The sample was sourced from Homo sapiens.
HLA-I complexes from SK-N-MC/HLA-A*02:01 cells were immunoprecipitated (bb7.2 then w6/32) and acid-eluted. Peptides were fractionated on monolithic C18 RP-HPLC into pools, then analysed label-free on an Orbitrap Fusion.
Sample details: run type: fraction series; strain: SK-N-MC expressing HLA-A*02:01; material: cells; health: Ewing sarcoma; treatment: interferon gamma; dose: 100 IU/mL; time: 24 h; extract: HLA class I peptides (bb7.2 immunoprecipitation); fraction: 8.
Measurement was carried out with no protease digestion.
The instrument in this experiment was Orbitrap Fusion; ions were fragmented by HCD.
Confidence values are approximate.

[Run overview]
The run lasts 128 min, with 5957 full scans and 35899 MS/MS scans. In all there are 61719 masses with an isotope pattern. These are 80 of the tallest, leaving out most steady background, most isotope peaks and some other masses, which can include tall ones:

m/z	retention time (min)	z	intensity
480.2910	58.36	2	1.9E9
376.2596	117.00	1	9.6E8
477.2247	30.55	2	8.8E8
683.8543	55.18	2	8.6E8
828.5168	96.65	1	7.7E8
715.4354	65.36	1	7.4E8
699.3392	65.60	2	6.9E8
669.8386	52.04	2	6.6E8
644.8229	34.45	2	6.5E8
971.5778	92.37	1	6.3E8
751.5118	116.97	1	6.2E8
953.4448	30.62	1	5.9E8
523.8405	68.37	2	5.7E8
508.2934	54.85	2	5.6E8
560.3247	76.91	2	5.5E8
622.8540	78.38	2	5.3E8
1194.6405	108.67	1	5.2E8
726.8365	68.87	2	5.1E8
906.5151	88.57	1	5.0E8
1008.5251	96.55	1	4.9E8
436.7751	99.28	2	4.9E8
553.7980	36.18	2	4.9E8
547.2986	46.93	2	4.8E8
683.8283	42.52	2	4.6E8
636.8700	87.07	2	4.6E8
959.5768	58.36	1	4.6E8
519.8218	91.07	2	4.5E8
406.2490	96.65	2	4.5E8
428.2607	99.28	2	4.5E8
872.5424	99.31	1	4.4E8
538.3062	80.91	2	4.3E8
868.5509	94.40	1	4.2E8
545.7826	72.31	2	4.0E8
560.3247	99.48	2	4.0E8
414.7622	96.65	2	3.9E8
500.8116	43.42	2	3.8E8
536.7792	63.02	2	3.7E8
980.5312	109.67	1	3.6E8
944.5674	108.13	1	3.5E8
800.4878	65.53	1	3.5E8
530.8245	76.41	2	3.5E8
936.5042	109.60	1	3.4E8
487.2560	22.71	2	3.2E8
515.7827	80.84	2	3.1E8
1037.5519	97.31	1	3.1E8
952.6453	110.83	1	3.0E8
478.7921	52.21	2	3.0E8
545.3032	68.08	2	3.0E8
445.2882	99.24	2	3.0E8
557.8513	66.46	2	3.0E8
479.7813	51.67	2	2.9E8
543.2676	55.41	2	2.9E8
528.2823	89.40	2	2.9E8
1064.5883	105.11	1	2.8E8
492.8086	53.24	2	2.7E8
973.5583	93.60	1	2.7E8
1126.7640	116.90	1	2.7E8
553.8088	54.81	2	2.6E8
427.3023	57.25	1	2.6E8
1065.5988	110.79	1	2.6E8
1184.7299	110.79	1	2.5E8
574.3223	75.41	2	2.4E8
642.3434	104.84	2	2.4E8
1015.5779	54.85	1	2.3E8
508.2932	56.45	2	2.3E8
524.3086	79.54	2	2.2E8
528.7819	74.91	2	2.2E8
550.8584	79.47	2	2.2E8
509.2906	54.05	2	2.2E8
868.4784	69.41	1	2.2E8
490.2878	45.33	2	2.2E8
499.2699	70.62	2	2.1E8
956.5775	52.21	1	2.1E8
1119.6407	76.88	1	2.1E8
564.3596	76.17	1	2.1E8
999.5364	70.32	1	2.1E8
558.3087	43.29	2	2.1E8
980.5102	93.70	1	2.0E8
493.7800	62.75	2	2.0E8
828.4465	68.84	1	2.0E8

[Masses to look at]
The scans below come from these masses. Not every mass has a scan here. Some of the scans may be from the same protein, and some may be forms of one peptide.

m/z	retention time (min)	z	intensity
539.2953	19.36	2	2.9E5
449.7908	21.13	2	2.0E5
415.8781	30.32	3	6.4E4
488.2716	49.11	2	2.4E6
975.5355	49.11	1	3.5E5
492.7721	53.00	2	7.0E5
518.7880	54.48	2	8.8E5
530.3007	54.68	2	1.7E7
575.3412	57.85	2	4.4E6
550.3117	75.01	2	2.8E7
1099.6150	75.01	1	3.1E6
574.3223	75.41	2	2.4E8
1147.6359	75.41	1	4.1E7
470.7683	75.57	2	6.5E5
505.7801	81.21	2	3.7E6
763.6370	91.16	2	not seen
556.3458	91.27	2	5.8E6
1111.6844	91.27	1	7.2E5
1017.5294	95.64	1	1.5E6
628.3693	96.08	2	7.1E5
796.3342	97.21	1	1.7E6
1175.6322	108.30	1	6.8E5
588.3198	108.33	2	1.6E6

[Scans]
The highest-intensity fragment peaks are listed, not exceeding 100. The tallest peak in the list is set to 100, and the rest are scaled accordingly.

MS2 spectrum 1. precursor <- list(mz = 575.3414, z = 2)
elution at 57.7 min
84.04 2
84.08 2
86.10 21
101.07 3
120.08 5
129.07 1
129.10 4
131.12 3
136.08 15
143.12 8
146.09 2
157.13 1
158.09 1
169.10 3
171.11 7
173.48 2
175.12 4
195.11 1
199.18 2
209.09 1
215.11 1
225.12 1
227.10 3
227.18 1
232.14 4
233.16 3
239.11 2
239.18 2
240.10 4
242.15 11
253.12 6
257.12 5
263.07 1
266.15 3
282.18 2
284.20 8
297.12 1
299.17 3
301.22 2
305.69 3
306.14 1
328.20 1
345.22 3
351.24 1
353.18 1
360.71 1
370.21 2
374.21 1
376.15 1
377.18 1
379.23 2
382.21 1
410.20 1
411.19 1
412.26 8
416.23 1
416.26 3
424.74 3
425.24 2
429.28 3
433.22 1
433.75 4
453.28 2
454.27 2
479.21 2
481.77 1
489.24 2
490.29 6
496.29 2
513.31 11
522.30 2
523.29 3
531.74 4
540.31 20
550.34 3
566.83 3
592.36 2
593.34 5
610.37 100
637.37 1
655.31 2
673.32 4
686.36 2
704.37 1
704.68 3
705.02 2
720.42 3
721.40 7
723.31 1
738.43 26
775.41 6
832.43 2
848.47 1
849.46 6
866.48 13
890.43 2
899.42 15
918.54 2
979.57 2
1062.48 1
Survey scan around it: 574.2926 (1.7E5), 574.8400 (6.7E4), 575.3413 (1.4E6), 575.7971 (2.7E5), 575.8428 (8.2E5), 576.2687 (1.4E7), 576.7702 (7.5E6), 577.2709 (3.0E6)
Ions assigned: 610.37: y6, 738.43: y7, 86.10: imm. L/I, 540.31: b5, 866.48: y8, 513.31: y5, 242.15: internal-LQ, 284.20: b3, 412.26: b4, 143.12: a2, 721.40: y7-NH3, 171.11: b2, 490.29: y9++, 849.46: y8-NH3, 593.34: y6-NH3, 257.12: internal-QQ, 433.75: y8++, 232.14: y2, 175.12: y1, 566.83: parent-NH3++, 305.69: y6++, 523.29: b5-NH3, 169.10: internal-PA, 101.07: imm. Q, 345.22: y3, 266.15: internal-PPA, 416.26: y4, 84.04: imm. Q-NH3, 918.54: b9, 425.24: y8-NH3++, 979.57: y9, 370.21: internal-LQQ, 282.18: internal-PAL, 496.29: y5-NH3, 522.30: b5-H2O, 379.23: internal-PPAL, 328.20: y3-NH3, 481.77: y9-NH3++, 158.09: y1-NH3, 637.37: b6, 215.11: y2-NH3, 195.11: internal-PP
Likeliest peptide: GLLQQPPALGR
Confidence: 99%
Alternative assignments: none found
Protein: Transcription factor E2F3 (E2F3, O00716)
Likely co-fragmented peptide: ILM[+15.9949]DPSPEYA, 2+, precursor 576.27. Ions: 227.18: b2, 253.12: y2, 374.21: b3, 479.21: y4, 489.24: b4, 673.32: b6, 899.42: b8, 1062.48: b9

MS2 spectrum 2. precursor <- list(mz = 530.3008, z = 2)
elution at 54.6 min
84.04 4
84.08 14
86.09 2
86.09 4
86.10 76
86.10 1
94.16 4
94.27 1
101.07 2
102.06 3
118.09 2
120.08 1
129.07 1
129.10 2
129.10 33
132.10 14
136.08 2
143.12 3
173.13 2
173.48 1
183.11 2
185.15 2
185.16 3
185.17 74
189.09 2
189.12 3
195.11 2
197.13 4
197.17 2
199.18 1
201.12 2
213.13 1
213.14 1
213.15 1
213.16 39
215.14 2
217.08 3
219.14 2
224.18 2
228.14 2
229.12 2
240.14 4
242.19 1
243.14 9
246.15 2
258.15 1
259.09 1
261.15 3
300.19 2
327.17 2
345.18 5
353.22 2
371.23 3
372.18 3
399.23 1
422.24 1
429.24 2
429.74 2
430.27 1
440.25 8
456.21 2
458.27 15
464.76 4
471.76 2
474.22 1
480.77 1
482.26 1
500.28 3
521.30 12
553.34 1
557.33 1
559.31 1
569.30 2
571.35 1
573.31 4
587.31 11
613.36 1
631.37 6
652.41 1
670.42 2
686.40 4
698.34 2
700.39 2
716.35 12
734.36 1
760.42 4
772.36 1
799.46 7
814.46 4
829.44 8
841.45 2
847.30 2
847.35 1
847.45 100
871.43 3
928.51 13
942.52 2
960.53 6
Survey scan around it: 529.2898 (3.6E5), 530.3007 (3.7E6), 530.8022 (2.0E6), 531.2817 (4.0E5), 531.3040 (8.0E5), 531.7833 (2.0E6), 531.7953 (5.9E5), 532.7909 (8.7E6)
Ions assigned: 847.45: y7, 86.10: imm. L/I, 185.17: a2, 213.16: b2, 458.27: internal-ISEK, 84.08: imm. K-NH3, 132.10: y1, 928.51: b8, 521.30: parent-H2O++, 243.14: y2-H2O, 829.44: y7-H2O, 799.46: b7, 631.37: y5, 960.53: y8, 345.18: internal-SEK, 240.14: internal-EK-H2O, 760.42: y6, 464.76: b8++, 84.04: imm. E-H2O, 500.28: internal-EKLE, 371.23: internal-EKL, 261.15: y2, 102.06: imm. E, 372.18: y3-H2O, 217.08: internal-SE, 471.76: y8-H2O++, 670.42: b6, 173.13: internal-IS-CO, 300.19: b3, 327.17: internal-SEK-H2O, 189.09: internal-SE-CO, 201.12: internal-IS, 353.22: internal-EKL-H2O, 942.52: y8-H2O, 429.24: b4, 183.11: internal-IS-H2O, 259.09: internal-EE, 480.77: y8++, 258.15: internal-EK, 242.19: internal-KL, 613.36: y5-H2O, 652.41: b6-H2O, 557.33: b5
Likeliest peptide: VISEKLEEI
Confidence: 99%
Alternative assignments: none found
Protein: Leucine-rich repeat-containing protein 42 (LRRC42, Q9Y546)

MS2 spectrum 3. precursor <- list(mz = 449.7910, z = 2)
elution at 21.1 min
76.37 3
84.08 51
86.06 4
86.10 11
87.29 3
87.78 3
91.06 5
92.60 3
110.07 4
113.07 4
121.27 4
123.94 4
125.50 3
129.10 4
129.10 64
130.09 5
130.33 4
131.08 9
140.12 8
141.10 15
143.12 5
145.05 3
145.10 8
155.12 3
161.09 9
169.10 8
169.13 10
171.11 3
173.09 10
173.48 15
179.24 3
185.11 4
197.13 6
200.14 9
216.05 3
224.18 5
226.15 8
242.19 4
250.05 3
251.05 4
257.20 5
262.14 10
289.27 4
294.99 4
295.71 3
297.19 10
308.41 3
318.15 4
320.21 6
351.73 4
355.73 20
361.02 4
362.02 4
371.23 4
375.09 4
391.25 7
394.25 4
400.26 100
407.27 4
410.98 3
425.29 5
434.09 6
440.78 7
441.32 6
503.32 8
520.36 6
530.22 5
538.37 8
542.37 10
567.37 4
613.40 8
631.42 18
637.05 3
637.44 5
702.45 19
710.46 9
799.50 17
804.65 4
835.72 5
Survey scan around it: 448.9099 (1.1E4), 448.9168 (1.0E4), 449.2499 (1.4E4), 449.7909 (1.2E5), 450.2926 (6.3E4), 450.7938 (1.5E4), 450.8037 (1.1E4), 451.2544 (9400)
Ions assigned: 400.26: y8++, 84.08: imm. K-NH3, 702.45: y7, 631.42: y6, 799.50: y8, 86.10: imm. L/I, 297.19: internal-PAK, 169.13: a2, 262.14: y3, 161.09: y2, 503.32: y5, 613.40: y6-H2O, 538.37: internal-PAKKI, 391.25: y8-H2O++, 197.13: b2, 441.32: internal-AKKI, 425.29: internal-PAKK, 637.44: b6, 351.73: y7++
Likeliest peptide: VPAKKITAA
Confidence: 95%
Alternative assignments: none found
Protein: Large ribosomal subunit protein eL14 (RPL14, P50914)

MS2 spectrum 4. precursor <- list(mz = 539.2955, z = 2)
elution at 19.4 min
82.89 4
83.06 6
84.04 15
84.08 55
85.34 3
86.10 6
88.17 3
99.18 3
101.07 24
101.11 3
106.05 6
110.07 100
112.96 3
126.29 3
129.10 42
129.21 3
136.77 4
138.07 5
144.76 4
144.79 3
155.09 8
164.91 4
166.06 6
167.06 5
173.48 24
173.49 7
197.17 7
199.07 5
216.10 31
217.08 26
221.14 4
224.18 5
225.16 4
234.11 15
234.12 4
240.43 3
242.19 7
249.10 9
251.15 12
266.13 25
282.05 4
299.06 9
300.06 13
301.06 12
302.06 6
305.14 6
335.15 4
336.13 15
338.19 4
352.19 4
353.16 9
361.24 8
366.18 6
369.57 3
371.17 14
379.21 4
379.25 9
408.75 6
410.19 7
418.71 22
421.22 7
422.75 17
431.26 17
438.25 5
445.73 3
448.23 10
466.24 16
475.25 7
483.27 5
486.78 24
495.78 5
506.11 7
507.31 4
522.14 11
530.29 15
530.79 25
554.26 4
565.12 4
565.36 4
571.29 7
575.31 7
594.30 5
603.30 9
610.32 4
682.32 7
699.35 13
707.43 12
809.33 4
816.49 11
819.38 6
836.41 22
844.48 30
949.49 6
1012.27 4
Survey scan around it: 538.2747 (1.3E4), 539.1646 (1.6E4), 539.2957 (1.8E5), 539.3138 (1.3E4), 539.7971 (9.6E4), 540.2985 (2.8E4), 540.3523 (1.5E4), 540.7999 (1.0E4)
Ions assigned: 110.07: imm. H, 84.08: imm. K-NH3, 216.10: y2-H2O, 844.48: b7, 217.08: y2-NH3, 266.13: internal-HQ, 530.79: parent-NH3++, 101.07: imm. Q, 486.78: b8++, 418.71: y7++, 836.41: y7, 422.75: b7++, 466.24: y4-H2O, 84.04: imm. Q-NH3, 530.29: parent-H2O++, 234.11: y2, 371.17: y3, 699.35: y6, 251.15: internal-LH, 707.43: b6, 816.49: a7, 379.25: b3, 353.16: y3-H2O, 361.24: b3-H2O, 571.29: y5, 682.32: y6-NH3, 410.19: y7-NH3++, 242.19: b2, 475.25: y8++, 106.05: y1, 86.10: imm. L/I, 949.49: y8, 819.38: y7-NH3, 224.18: b2-H2O, 507.31: b4, 225.16: b2-NH3, 379.21: internal-LHQ, 554.26: y5-NH3, 338.19: internal-SLH, 101.11: a1
Likeliest peptide: KLHQSLHQS
Confidence: 99%
Alternative assignments: none found
Protein: Zinc finger and BTB domain-containing protein 11 (ZBTB11, O95625)

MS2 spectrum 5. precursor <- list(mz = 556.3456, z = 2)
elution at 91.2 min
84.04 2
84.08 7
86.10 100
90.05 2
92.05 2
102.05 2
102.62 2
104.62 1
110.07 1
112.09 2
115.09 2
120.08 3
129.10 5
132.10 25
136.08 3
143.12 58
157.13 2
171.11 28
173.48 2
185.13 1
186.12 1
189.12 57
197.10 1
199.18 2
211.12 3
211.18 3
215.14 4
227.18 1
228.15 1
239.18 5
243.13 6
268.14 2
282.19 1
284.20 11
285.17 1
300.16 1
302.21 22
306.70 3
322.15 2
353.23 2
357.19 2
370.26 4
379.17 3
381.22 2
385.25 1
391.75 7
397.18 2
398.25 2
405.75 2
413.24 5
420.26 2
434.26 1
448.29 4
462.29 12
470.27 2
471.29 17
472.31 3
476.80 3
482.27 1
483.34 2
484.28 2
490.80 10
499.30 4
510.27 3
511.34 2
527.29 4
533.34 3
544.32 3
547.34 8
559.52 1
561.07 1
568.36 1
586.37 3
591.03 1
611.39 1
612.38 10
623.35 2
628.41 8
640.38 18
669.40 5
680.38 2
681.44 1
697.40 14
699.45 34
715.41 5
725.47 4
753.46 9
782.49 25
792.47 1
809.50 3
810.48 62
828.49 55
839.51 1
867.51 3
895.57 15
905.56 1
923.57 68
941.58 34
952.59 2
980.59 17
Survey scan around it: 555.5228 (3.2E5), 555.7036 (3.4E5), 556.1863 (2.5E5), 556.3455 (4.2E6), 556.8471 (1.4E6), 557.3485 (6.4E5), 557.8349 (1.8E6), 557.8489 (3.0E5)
Ions assigned: 86.10: imm. L/I, 923.57: b9, 810.48: b8, 143.12: a2, 189.12: y2, 828.49: y8, 699.45: y7, 941.58: y9, 171.11: b2, 782.49: a8, 132.10: y1, 302.21: y3, 640.38: b6, 980.59: b10, 471.29: y9++, 895.57: a9, 697.40: b7, 462.29: b9++, 284.20: b3, 490.80: b10++, 612.38: a6, 547.34: parent-H2O++, 628.41: y6, 243.13: internal-LE, 413.24: b4, 669.40: a7, 215.14: internal-LE-CO, 472.31: y5, 405.75: b8++, 952.59: a10, 470.27: internal-LEAR, 84.04: imm. E-H2O, 484.28: b5, 102.05: imm. E, 357.19: internal-EAR, 199.18: internal-LL-CO, 623.35: b6-NH3, 680.38: b7-NH3, 398.25: internal-ARGI, 112.09: imm. R-NH3, 385.25: a4, 285.17: internal-ARG, 792.47: b8-H2O, 611.39: y6-NH3, 905.56: b9-H2O, 227.18: internal-LL, 228.15: internal-AR
Likeliest peptide: GLLEARGILGL
Confidence: 99%
Alternative assignments: none found
Protein: Cell division control protein 6 homolog (CDC6, Q99741)

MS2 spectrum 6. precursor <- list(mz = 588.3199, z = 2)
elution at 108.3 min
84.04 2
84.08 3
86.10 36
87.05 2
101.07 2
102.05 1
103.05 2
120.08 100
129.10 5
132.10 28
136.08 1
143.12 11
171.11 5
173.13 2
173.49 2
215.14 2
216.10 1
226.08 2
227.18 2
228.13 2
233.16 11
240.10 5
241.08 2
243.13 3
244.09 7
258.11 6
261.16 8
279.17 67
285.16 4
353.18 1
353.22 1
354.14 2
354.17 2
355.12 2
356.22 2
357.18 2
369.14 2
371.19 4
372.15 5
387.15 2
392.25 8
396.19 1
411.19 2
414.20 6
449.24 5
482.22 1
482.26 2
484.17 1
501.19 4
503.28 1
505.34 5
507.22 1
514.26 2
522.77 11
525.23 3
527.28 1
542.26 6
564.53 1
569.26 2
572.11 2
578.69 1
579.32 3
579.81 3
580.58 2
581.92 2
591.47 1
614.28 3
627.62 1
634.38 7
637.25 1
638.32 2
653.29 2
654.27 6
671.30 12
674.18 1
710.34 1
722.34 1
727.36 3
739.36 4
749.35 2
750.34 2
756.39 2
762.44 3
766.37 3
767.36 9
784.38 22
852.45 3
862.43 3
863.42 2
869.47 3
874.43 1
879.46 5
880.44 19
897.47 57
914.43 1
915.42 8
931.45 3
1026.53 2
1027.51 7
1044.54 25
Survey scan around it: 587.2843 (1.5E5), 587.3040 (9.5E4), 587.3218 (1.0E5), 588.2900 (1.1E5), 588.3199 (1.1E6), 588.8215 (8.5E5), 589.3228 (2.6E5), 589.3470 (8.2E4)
Ions assigned: 120.08: imm. F, 279.17: y2, 897.47: b8, 86.10: imm. L/I, 132.10: y1, 1044.54: b9, 784.38: b7, 880.44: b8-NH3, 671.30: b6, 143.12: a2, 767.36: b7-NH3, 261.16: y2-H2O, 392.25: y3, 634.38: y5, 1027.51: b9-NH3, 244.09: internal-NE, 414.20: b4, 542.26: b5, 258.11: internal-EQ, 654.27: b6-NH3, 879.46: b8-H2O, 372.15: internal-NEQ, 240.10: internal-EQ-H2O, 505.34: y4, 171.11: b2, 285.16: b3, 371.19: internal-QEL, 501.19: internal-NEQE, 762.44: y6, 525.23: b5-NH3, 766.37: b7-H2O, 579.81: parent-NH3++, 243.13: internal-EL, 869.47: a8, 579.32: parent-H2O++, 369.14: internal-EQE-H2O, 226.08: internal-NE-H2O, 84.04: imm. E-H2O, 653.29: b6-H2O, 387.15: internal-EQE, 215.14: internal-EL-CO, 228.13: internal-LN, 87.05: imm. N, 354.14: internal-NEQ-H2O, 227.18: internal-LL, 514.26: a5, 357.18: internal-LNE, 756.39: a7, 101.07: imm. Q, 356.22: internal-ELL, 1026.53: b9-H2O, 102.05: imm. E, 216.10: internal-NE-CO, 396.19: b4-H2O, 353.18: internal-QEL-H2O, 503.28: internal-ELLF
Likeliest peptide: GLNEQELLFL
Confidence: 99%
Alternative assignments: none found
Protein: ADP-dependent glucokinase (ADPGK, Q9BRR6)

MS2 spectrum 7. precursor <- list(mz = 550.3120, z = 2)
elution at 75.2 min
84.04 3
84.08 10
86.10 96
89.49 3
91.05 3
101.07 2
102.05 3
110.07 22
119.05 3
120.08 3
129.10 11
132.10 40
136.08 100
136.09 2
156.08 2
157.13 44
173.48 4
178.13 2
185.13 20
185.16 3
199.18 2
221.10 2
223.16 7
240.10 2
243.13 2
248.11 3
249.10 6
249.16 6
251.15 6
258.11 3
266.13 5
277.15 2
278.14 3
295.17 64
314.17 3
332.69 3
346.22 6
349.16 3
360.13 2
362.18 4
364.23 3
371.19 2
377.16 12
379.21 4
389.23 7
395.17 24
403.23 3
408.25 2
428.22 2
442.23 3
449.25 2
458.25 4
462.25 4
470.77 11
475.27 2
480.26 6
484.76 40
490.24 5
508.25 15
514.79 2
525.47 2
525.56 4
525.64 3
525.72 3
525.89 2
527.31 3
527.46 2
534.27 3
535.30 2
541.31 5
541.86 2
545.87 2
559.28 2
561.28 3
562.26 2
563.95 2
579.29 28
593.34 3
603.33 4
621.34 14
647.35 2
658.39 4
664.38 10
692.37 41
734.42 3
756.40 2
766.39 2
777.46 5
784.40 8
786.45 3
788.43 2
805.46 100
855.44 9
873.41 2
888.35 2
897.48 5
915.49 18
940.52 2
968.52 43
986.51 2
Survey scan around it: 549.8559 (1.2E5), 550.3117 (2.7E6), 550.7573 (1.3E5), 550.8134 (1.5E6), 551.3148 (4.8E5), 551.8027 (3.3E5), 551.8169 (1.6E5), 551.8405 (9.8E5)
Ions assigned: 136.08: imm. Y, 805.46: b7, 86.10: imm. L/I, 295.17: y2, 157.13: a2, 968.52: b8, 692.37: b6, 484.76: b8++, 132.10: y1, 579.29: b5, 395.17: internal-EQH, 110.07: imm. H, 185.13: b2, 915.49: y7, 508.25: internal-LEQH, 377.16: internal-EQH-H2O, 664.38: a6, 223.16: internal-HI-CO, 251.15: internal-HI, 541.31: parent-H2O++, 897.48: y7-H2O, 266.13: internal-QH, 777.46: a7, 458.25: y7++, 658.39: y5, 379.21: internal-QHI, 102.05: imm. E, 84.04: imm. E-H2O, 786.45: y6, 314.17: b3, 258.11: internal-EQ, 364.23: internal-HIL, 561.28: b5-H2O, 403.23: b7++, 442.23: b4, 101.07: imm. Q, 240.10: internal-EQ-H2O, 408.25: y3, 243.13: internal-LE, 514.79: y8++, 788.43: b7-NH3, 562.26: b5-NH3, 940.52: a8, 277.15: y2-H2O, 449.25: y7-H2O++, 371.19: internal-LEQ
Likeliest peptide: ALEQHILYL
Confidence: 99%
Alternative assignments: none found
Protein: MAP3K12-binding inhibitory protein 1 (MBIP, Q9NS73)

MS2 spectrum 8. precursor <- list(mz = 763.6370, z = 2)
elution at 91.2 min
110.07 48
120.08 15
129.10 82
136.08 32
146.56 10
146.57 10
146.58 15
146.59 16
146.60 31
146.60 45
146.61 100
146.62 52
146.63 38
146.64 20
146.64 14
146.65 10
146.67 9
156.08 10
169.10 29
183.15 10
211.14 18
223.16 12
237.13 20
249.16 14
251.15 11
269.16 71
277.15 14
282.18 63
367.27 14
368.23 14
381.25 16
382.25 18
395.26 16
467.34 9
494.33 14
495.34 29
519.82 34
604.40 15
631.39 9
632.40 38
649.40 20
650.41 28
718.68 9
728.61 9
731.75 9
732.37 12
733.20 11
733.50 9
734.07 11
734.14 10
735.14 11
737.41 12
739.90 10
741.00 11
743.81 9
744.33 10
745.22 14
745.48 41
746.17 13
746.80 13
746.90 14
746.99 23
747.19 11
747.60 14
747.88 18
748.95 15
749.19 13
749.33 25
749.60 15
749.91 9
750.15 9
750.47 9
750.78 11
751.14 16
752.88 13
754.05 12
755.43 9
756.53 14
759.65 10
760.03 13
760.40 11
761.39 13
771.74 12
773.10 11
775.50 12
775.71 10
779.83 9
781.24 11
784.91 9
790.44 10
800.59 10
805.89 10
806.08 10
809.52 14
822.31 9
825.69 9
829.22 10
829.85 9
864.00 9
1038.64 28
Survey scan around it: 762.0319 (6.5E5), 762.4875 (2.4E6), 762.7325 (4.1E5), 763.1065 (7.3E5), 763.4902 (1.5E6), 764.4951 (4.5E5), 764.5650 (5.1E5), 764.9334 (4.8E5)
Ions assigned: no ion series assigned
Likeliest peptide: no confident match

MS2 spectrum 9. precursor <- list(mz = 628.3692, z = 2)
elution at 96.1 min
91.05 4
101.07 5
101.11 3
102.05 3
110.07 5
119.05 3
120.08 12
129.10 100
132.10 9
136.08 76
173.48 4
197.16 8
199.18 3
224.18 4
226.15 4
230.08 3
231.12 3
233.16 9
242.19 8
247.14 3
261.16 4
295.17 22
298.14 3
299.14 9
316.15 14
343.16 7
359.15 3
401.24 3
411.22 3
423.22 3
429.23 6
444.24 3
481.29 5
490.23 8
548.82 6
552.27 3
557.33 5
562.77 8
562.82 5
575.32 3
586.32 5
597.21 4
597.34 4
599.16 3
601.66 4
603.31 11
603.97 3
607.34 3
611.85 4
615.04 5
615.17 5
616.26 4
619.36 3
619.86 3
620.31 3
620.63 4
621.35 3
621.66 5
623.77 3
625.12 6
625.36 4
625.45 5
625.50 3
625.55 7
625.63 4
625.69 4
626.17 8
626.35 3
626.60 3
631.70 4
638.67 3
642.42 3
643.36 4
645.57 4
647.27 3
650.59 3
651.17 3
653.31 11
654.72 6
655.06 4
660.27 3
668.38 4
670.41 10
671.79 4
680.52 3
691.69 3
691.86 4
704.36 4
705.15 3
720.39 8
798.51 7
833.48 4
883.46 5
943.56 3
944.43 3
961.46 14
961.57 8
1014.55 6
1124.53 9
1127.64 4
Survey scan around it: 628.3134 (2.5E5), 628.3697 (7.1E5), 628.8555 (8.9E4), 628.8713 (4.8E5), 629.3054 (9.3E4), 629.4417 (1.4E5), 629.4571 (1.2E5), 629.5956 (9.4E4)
Ions assigned: 136.08: imm. Y, 295.17: y2, 316.15: internal-LSD, 670.41: b6, 132.10: y1, 961.57: b8, 242.19: b2, 798.51: b7, 429.23: internal-LSDL, 1014.55: y8, 586.32: y4, 562.82: b9++, 481.29: b8++, 557.33: b5, 224.18: b2-H2O, 1127.64: y9, 943.56: b8-H2O, 298.14: internal-LSD-H2O, 619.86: parent-NH3++, 444.24: b4, 101.11: a1, 642.42: a6, 619.36: parent-H2O++
Likeliest peptide: KLSDLLKYYL
Confidence: 99%
Alternative assignments: none found
Protein: Sorting nexin-6 (SNX6, Q9UNH7)
Likely co-fragmented peptide: FLNDITEQYL, 2+, precursor 628.31. Ions: 261.16: b2, 423.22: y3, 490.23: b4, 552.27: y4, 603.31: b5, 653.31: y5, 704.36: b6, 961.46: b8, 1124.53: b9

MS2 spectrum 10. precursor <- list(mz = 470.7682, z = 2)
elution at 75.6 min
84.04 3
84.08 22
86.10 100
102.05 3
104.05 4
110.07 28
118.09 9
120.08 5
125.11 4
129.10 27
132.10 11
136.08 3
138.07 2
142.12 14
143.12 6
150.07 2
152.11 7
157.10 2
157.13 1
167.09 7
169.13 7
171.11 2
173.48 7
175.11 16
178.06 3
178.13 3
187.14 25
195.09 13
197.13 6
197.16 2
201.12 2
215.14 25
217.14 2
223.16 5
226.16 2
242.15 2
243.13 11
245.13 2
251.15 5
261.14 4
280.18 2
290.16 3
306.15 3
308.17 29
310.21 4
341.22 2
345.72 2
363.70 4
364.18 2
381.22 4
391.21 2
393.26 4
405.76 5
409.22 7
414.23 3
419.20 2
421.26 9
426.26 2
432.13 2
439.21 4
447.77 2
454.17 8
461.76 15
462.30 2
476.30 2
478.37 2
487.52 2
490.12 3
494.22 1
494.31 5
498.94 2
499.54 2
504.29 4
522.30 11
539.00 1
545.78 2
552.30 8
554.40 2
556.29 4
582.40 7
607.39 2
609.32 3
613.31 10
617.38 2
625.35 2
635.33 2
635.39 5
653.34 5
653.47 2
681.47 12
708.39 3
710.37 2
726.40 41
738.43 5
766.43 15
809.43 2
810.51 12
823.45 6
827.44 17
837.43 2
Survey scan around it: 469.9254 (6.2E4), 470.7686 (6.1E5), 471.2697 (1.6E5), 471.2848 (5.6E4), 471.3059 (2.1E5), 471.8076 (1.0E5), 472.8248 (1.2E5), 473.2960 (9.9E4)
Ions assigned: 86.10: imm. L/I, 726.40: y7, 308.17: internal-LGH, 110.07: imm. H, 215.14: b2, 187.14: a2, 827.44: y8, 175.11: y2, 461.76: parent-H2O++, 766.43: b7, 195.09: internal-GH, 522.30: b5, 613.31: y6, 118.09: y1, 421.26: internal-LGHL, 167.09: internal-GH-CO, 409.22: internal-TLGH, 197.13: b2-H2O, 823.45: b8, 143.12: internal-LG-CO, 635.39: b6, 738.43: a7, 251.15: internal-HL, 494.31: a5, 223.16: internal-HL-CO, 556.29: y5, 363.70: y7++, 104.05: imm. M, 504.29: b5-H2O, 310.21: b3-H2O, 439.21: internal-GHLM, 414.23: y8++, 306.15: y3, 245.13: internal-LM, 617.38: b6-H2O, 217.14: internal-LM-CO, 171.11: internal-LG, 157.10: y2-H2O, 607.39: a6, 809.43: y8-H2O
Likeliest peptide: LTLGHLMGV
Confidence: 99%
Alternative assignments: none found
Protein: Phenylalanine--tRNA ligase alpha subunit (FARSA, Q9Y285)

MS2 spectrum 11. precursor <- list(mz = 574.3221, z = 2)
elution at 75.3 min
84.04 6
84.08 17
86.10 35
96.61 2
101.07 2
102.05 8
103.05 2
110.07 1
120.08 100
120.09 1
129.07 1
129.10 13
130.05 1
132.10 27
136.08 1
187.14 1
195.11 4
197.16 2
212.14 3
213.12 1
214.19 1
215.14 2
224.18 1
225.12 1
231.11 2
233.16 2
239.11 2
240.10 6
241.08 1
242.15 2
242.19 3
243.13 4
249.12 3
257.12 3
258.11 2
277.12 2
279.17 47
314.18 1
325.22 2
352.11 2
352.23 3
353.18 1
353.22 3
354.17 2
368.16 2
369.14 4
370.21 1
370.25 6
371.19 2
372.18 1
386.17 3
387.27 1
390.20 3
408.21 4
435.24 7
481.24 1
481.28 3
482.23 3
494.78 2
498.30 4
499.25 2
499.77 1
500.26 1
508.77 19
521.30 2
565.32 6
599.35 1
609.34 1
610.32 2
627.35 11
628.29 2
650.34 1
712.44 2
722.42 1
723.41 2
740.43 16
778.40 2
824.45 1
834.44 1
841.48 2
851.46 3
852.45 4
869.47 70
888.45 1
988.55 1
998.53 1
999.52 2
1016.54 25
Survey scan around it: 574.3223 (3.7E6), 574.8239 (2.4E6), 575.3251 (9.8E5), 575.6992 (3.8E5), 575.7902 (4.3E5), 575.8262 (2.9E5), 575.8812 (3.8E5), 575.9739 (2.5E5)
Ions assigned: 120.08: imm. F, 869.47: b7, 279.17: y2, 86.10: imm. L/I, 132.10: y1, 1016.54: b8, 508.77: b8++, 84.08: imm. K-NH3, 740.43: b6, 627.35: b5, 102.05: imm. E, 435.24: b7++, 84.04: imm. E-H2O, 370.25: b3, 565.32: parent-H2O++, 240.10: internal-QE-H2O, 852.45: b7-NH3, 408.21: y3, 243.13: internal-EL, 498.30: b4, 851.46: b7-H2O, 481.28: b4-NH3, 386.17: internal-QQE, 353.22: b3-NH3, 390.20: y3-H2O, 242.19: b2, 352.23: b3-H2O, 257.12: internal-QQ, 249.12: internal-EF-CO, 258.11: internal-QE, 723.41: b6-NH3, 101.07: imm. Q, 499.25: internal-LQQE, 610.32: b5-NH3, 368.16: internal-QQE-H2O, 841.48: a7, 242.15: internal-LQ, 778.40: y6, 371.19: internal-QEL, 999.52: b8-NH3, 215.14: internal-EL-CO, 277.12: internal-EF, 521.30: y4, 712.44: a6, 354.17: internal-ELE-H2O, 224.18: b2-H2O, 609.34: b5-H2O, 998.53: b8-H2O, 225.12: internal-EL-H2O, 650.34: y5, 888.45: y7-H2O, 500.26: b8-NH3++, 214.19: a2, 353.18: internal-QEL-H2O, 499.77: b8-H2O++, 722.42: b6-H2O, 372.18: internal-ELE, 988.55: a8, 370.21: internal-LQQ, 599.35: a5, 314.18: b5++
Likeliest peptide: KLQQELEFL
Confidence: 99%
Alternative assignments: none found
Protein: 26S proteasome regulatory subunit 6B (PSMC4, P43686)

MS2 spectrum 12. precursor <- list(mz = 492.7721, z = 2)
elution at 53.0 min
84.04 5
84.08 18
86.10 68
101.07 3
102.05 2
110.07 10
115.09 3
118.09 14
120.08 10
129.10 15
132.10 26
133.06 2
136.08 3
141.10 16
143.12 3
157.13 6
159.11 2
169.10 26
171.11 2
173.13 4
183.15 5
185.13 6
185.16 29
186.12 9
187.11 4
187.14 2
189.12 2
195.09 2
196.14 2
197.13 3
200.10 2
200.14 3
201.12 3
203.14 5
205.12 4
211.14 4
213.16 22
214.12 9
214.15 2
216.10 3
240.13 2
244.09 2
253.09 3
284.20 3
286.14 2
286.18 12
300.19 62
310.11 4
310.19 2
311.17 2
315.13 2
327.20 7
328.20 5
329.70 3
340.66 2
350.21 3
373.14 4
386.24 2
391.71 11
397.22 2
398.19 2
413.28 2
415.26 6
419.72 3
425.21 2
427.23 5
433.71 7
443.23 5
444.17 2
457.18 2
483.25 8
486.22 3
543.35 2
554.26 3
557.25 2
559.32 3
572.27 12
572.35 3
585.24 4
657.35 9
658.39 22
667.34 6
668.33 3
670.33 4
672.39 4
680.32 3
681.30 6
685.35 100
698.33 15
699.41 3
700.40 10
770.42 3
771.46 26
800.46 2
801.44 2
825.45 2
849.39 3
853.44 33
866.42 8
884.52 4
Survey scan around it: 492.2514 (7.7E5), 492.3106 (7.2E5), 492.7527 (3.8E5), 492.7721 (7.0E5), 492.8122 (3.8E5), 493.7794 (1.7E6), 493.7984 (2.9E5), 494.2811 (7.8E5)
Ions assigned: 685.35: b6, 86.10: imm. L/I, 300.19: y3, 853.44: b8, 132.10: y1, 169.10: internal-PA, 84.08: imm. K-NH3, 141.10: internal-PA-CO, 572.27: b5, 391.71: b7++, 657.35: a6, 667.34: b6-H2O, 185.13: y2-H2O, 427.23: b8++, 443.23: b4, 203.14: y2, 328.20: b3, 183.15: internal-IP-CO, 84.04: imm. E-H2O, 373.14: internal-QDE, 211.14: internal-IP, 554.26: b5-H2O, 101.07: imm. Q, 216.10: internal-QD-CO, 486.22: internal-QDEI, 200.14: b2, 444.17: internal-AQDE, 413.28: y4, 425.21: b4-H2O, 310.19: b3-H2O, 315.13: internal-AQD, 102.05: imm. E, 311.17: b3-NH3, 244.09: internal-QD, 825.45: a8, 200.10: internal-AQ
Likeliest peptide: KAQDEIPAL
Confidence: 99%
Alternative assignments: none found
Protein: 26S proteasome regulatory subunit 6B (PSMC4, P43686)

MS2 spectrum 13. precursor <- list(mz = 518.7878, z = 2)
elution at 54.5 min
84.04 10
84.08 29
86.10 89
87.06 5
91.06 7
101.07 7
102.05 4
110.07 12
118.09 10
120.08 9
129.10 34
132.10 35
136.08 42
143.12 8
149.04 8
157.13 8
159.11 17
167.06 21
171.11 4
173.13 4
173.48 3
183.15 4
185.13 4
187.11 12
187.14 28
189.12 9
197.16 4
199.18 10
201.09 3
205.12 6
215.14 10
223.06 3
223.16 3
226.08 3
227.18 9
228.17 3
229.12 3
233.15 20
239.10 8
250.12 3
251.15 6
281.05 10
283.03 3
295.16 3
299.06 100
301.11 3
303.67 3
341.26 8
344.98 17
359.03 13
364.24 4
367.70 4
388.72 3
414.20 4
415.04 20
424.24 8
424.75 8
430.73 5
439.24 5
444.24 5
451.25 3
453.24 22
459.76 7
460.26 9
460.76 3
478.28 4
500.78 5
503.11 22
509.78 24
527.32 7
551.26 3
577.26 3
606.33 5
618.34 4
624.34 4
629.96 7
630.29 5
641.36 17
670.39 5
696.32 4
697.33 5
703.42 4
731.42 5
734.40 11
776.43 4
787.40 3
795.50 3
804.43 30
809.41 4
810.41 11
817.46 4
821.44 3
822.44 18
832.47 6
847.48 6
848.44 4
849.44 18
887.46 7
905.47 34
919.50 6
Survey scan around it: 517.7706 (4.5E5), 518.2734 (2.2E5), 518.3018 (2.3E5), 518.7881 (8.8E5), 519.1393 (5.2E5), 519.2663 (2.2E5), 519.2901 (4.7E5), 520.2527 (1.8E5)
Ions assigned: 86.10: imm. L/I, 136.08: imm. Y, 132.10: y1, 905.47: b8, 804.43: b7, 84.08: imm. K-NH3, 509.78: parent-H2O++, 453.24: b8++, 233.15: y2, 641.36: b6, 215.14: y2-H2O, 84.04: imm. E-H2O, 341.26: b3, 527.32: b5, 887.46: b8-H2O, 444.24: b8-H2O++, 87.06: imm. N, 809.41: y7, 102.05: imm. E, 624.34: b6-NH3, 696.32: y6, 776.43: a7, 414.20: internal-LGEN, 228.17: b2, 301.11: internal-GEN, 787.40: b7-NH3
Likeliest peptide: KVLGENYTL
Confidence: 99%
Alternative assignments: none found
Protein: 116 kDa U5 small nuclear ribonucleoprotein component (EFTUD2, Q15029)

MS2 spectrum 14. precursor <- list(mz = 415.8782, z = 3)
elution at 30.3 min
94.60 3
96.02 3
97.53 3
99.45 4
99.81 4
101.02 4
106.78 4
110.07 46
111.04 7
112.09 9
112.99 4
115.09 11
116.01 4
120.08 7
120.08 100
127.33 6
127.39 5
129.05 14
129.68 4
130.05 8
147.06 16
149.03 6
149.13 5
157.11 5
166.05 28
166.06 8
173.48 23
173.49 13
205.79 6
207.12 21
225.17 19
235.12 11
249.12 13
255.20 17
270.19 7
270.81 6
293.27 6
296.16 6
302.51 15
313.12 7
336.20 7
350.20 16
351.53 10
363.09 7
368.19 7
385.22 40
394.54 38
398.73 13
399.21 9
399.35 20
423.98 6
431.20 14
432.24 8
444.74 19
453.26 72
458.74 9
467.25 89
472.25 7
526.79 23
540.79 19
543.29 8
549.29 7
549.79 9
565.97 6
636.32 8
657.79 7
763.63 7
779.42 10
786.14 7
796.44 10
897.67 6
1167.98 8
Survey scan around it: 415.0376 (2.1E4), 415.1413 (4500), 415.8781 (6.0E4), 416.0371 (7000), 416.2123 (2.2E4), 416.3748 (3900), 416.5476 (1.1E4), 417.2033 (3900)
Ions assigned: 120.08: imm. F, 467.25: b8++, 110.07: imm. H, 385.22: b3, 394.54: parent-CH4SO+++, 166.05: y1, 207.12: internal-PH-CO, 540.79: b9++, 350.20: b6++, 431.20: y7++, 249.12: y2-CH4SO, 398.73: b7++, 235.12: internal-PH, 796.44: b7, 779.42: b7-NH3, 112.09: imm. R-NH3, 458.74: b8-NH3++, 399.21: y7-CH4SO++, 543.29: b5, 270.19: b2, 313.12: y2, 472.25: b4, 368.19: b3-NH3
Likeliest peptide: RLDSARPHFM[+15.9949]
Confidence: 99%
Alternative assignments: none found
Protein: Methionine aminopeptidase 1 (METAP1, P53582)

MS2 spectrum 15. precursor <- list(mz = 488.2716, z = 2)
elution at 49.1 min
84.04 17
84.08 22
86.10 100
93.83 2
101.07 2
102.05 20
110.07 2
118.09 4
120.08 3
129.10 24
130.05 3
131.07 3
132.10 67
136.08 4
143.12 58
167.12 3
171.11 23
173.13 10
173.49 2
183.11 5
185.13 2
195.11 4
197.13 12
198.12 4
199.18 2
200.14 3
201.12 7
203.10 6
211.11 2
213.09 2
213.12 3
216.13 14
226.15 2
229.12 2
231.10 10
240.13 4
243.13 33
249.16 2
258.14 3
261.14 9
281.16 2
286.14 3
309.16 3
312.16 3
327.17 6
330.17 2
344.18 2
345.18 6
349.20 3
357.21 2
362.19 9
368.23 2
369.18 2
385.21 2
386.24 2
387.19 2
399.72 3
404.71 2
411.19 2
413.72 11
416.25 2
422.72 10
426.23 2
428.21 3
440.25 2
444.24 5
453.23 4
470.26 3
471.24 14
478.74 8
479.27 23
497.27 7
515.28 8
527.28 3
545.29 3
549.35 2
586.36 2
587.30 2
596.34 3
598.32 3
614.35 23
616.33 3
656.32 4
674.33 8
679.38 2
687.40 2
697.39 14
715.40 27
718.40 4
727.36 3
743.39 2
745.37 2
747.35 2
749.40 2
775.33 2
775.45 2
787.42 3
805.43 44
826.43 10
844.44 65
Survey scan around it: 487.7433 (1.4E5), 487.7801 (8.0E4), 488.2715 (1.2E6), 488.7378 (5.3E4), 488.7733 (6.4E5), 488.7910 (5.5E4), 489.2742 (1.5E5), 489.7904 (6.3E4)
Ions assigned: 86.10: imm. L/I, 132.10: y1, 844.44: b8, 143.12: a2, 805.43: y7, 243.13: y2-H2O, 715.40: b7, 171.11: b2, 614.35: b6, 479.27: parent-H2O++, 84.08: imm. K-NH3, 102.05: imm. E, 84.04: imm. E-H2O, 697.39: b7-H2O, 216.13: internal-SK, 413.72: b8-H2O++, 173.13: internal-LS-CO, 826.43: b8-H2O, 422.72: b8++, 231.10: internal-TE, 261.14: y2, 362.19: y3, 515.28: b5, 201.12: internal-LS, 497.27: b5-H2O, 345.18: internal-SKE, 203.10: internal-TE-CO, 327.17: internal-SKE-H2O, 183.11: internal-LS-H2O, 444.24: internal-SKEV, 240.13: b3-H2O, 198.12: internal-SK-H2O, 718.40: y6, 258.14: b3, 312.16: internal-EVT-H2O, 596.34: b6-H2O, 787.42: y7-H2O, 349.20: b7-H2O++, 357.21: internal-KEV, 586.36: a6, 213.09: internal-TE-H2O, 229.12: internal-EV, 211.11: internal-EV-H2O, 368.23: b4-H2O, 386.24: b4, 687.40: a7, 330.17: internal-EVT, 344.18: y3-H2O
Likeliest peptide: GLSKEVTEL
Confidence: 99%
Alternative assignments: none found
Protein: Transcription factor E2F3 (E2F3, O00716)

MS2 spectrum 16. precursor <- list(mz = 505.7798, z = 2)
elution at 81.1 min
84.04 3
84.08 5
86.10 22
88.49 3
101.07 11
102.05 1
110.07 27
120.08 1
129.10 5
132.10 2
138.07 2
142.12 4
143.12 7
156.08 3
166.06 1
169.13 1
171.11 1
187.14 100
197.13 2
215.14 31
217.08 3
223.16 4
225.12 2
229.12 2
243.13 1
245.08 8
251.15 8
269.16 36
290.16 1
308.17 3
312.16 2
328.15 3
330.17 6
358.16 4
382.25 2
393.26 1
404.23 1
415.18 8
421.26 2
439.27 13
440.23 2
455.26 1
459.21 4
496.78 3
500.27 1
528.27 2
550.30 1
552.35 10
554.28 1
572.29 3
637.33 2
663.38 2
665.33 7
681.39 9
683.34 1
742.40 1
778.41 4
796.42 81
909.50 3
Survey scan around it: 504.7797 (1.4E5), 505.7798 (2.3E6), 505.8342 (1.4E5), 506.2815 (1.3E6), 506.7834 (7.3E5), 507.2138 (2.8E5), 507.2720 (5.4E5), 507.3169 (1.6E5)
Ions assigned: 187.14: a2, 796.42: y7, 269.16: y2, 215.14: b2, 110.07: imm. H, 86.10: imm. L/I, 439.27: y4, 552.35: y5, 681.39: y6, 251.15: y2-H2O, 245.08: internal-DE, 415.18: internal-DELG, 143.12: internal-LG-CO, 330.17: b3, 778.41: y7-H2O, 459.21: b4, 358.16: internal-LDE, 496.78: parent-H2O++, 84.04: imm. E-H2O, 572.29: b5, 308.17: internal-GIH, 217.08: internal-DE-CO, 909.50: y8, 382.25: y3, 229.12: internal-LD, 663.38: y6-H2O, 440.23: b8++, 421.26: y4-H2O, 197.13: b2-H2O, 225.12: internal-EL-H2O, 132.10: y1, 312.16: b3-H2O, 554.28: b5-H2O, 102.05: imm. E, 742.40: b7, 171.11: internal-LG, 455.26: y8++, 243.13: internal-EL
Likeliest peptide: TLDELGIHL
Confidence: 99%
Alternative assignments: none found
Protein: 116 kDa U5 small nuclear ribonucleoprotein component (EFTUD2, Q15029)

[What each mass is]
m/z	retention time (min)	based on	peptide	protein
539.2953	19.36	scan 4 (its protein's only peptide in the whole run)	KLHQSLHQS	ZBTB11 (rests on one peptide)
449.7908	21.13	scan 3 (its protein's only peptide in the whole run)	VPAKKITAA	RPL14 (rests on one peptide)
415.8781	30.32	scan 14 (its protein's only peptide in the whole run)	RLDSARPHFM[+15.9949]	METAP1 (rests on one peptide)
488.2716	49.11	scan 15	GLSKEVTEL	E2F3
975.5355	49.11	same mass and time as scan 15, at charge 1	GLSKEVTEL	E2F3
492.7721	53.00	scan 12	KAQDEIPAL	PSMC4
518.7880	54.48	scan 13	KVLGENYTL	EFTUD2
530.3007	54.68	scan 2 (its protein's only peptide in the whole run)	VISEKLEEI	LRRC42 (rests on one peptide)
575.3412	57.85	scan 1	GLLQQPPALGR	E2F3
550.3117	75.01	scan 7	ALEQHILYL	MBIP
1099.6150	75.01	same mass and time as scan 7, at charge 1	ALEQHILYL	MBIP
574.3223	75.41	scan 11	KLQQELEFL	PSMC4
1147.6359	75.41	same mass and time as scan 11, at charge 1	KLQQELEFL	PSMC4
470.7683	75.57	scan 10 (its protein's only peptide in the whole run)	LTLGHLMGV	FARSA (rests on one peptide)
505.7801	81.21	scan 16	TLDELGIHL	EFTUD2
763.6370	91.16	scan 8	unknown	-
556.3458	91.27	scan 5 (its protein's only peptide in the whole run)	GLLEARGILGL	CDC6 (rests on one peptide)
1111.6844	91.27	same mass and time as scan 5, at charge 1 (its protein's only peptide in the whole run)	GLLEARGILGL	CDC6 (rests on one peptide)
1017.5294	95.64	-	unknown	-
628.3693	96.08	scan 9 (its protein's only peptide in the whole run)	KLSDLLKYYL	SNX6 (rests on one peptide)
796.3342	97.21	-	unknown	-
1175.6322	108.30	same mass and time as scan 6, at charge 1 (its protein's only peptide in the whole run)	GLNEQELLFL	ADPGK (rests on one peptide)
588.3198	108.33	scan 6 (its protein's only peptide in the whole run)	GLNEQELLFL	ADPGK (rests on one peptide)

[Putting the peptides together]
- Scans 1 and 15: 2 peptides of Transcription factor E2F3 (E2F3, O00716). These scans cover residues 111-121 and 258-266 of its 465 residues.
- Scans 11 and 12: 2 peptides of 26S proteasome regulatory subunit 6B (PSMC4, P43686). These scans cover residues 10-18 and 46-54 of its 418 residues.
- Scans 13 and 16: 2 peptides of 116 kDa U5 small nuclear ribonucleoprotein component (EFTUD2, Q15029). These scans cover residues 395-403 and 508-516 of its 972 residues.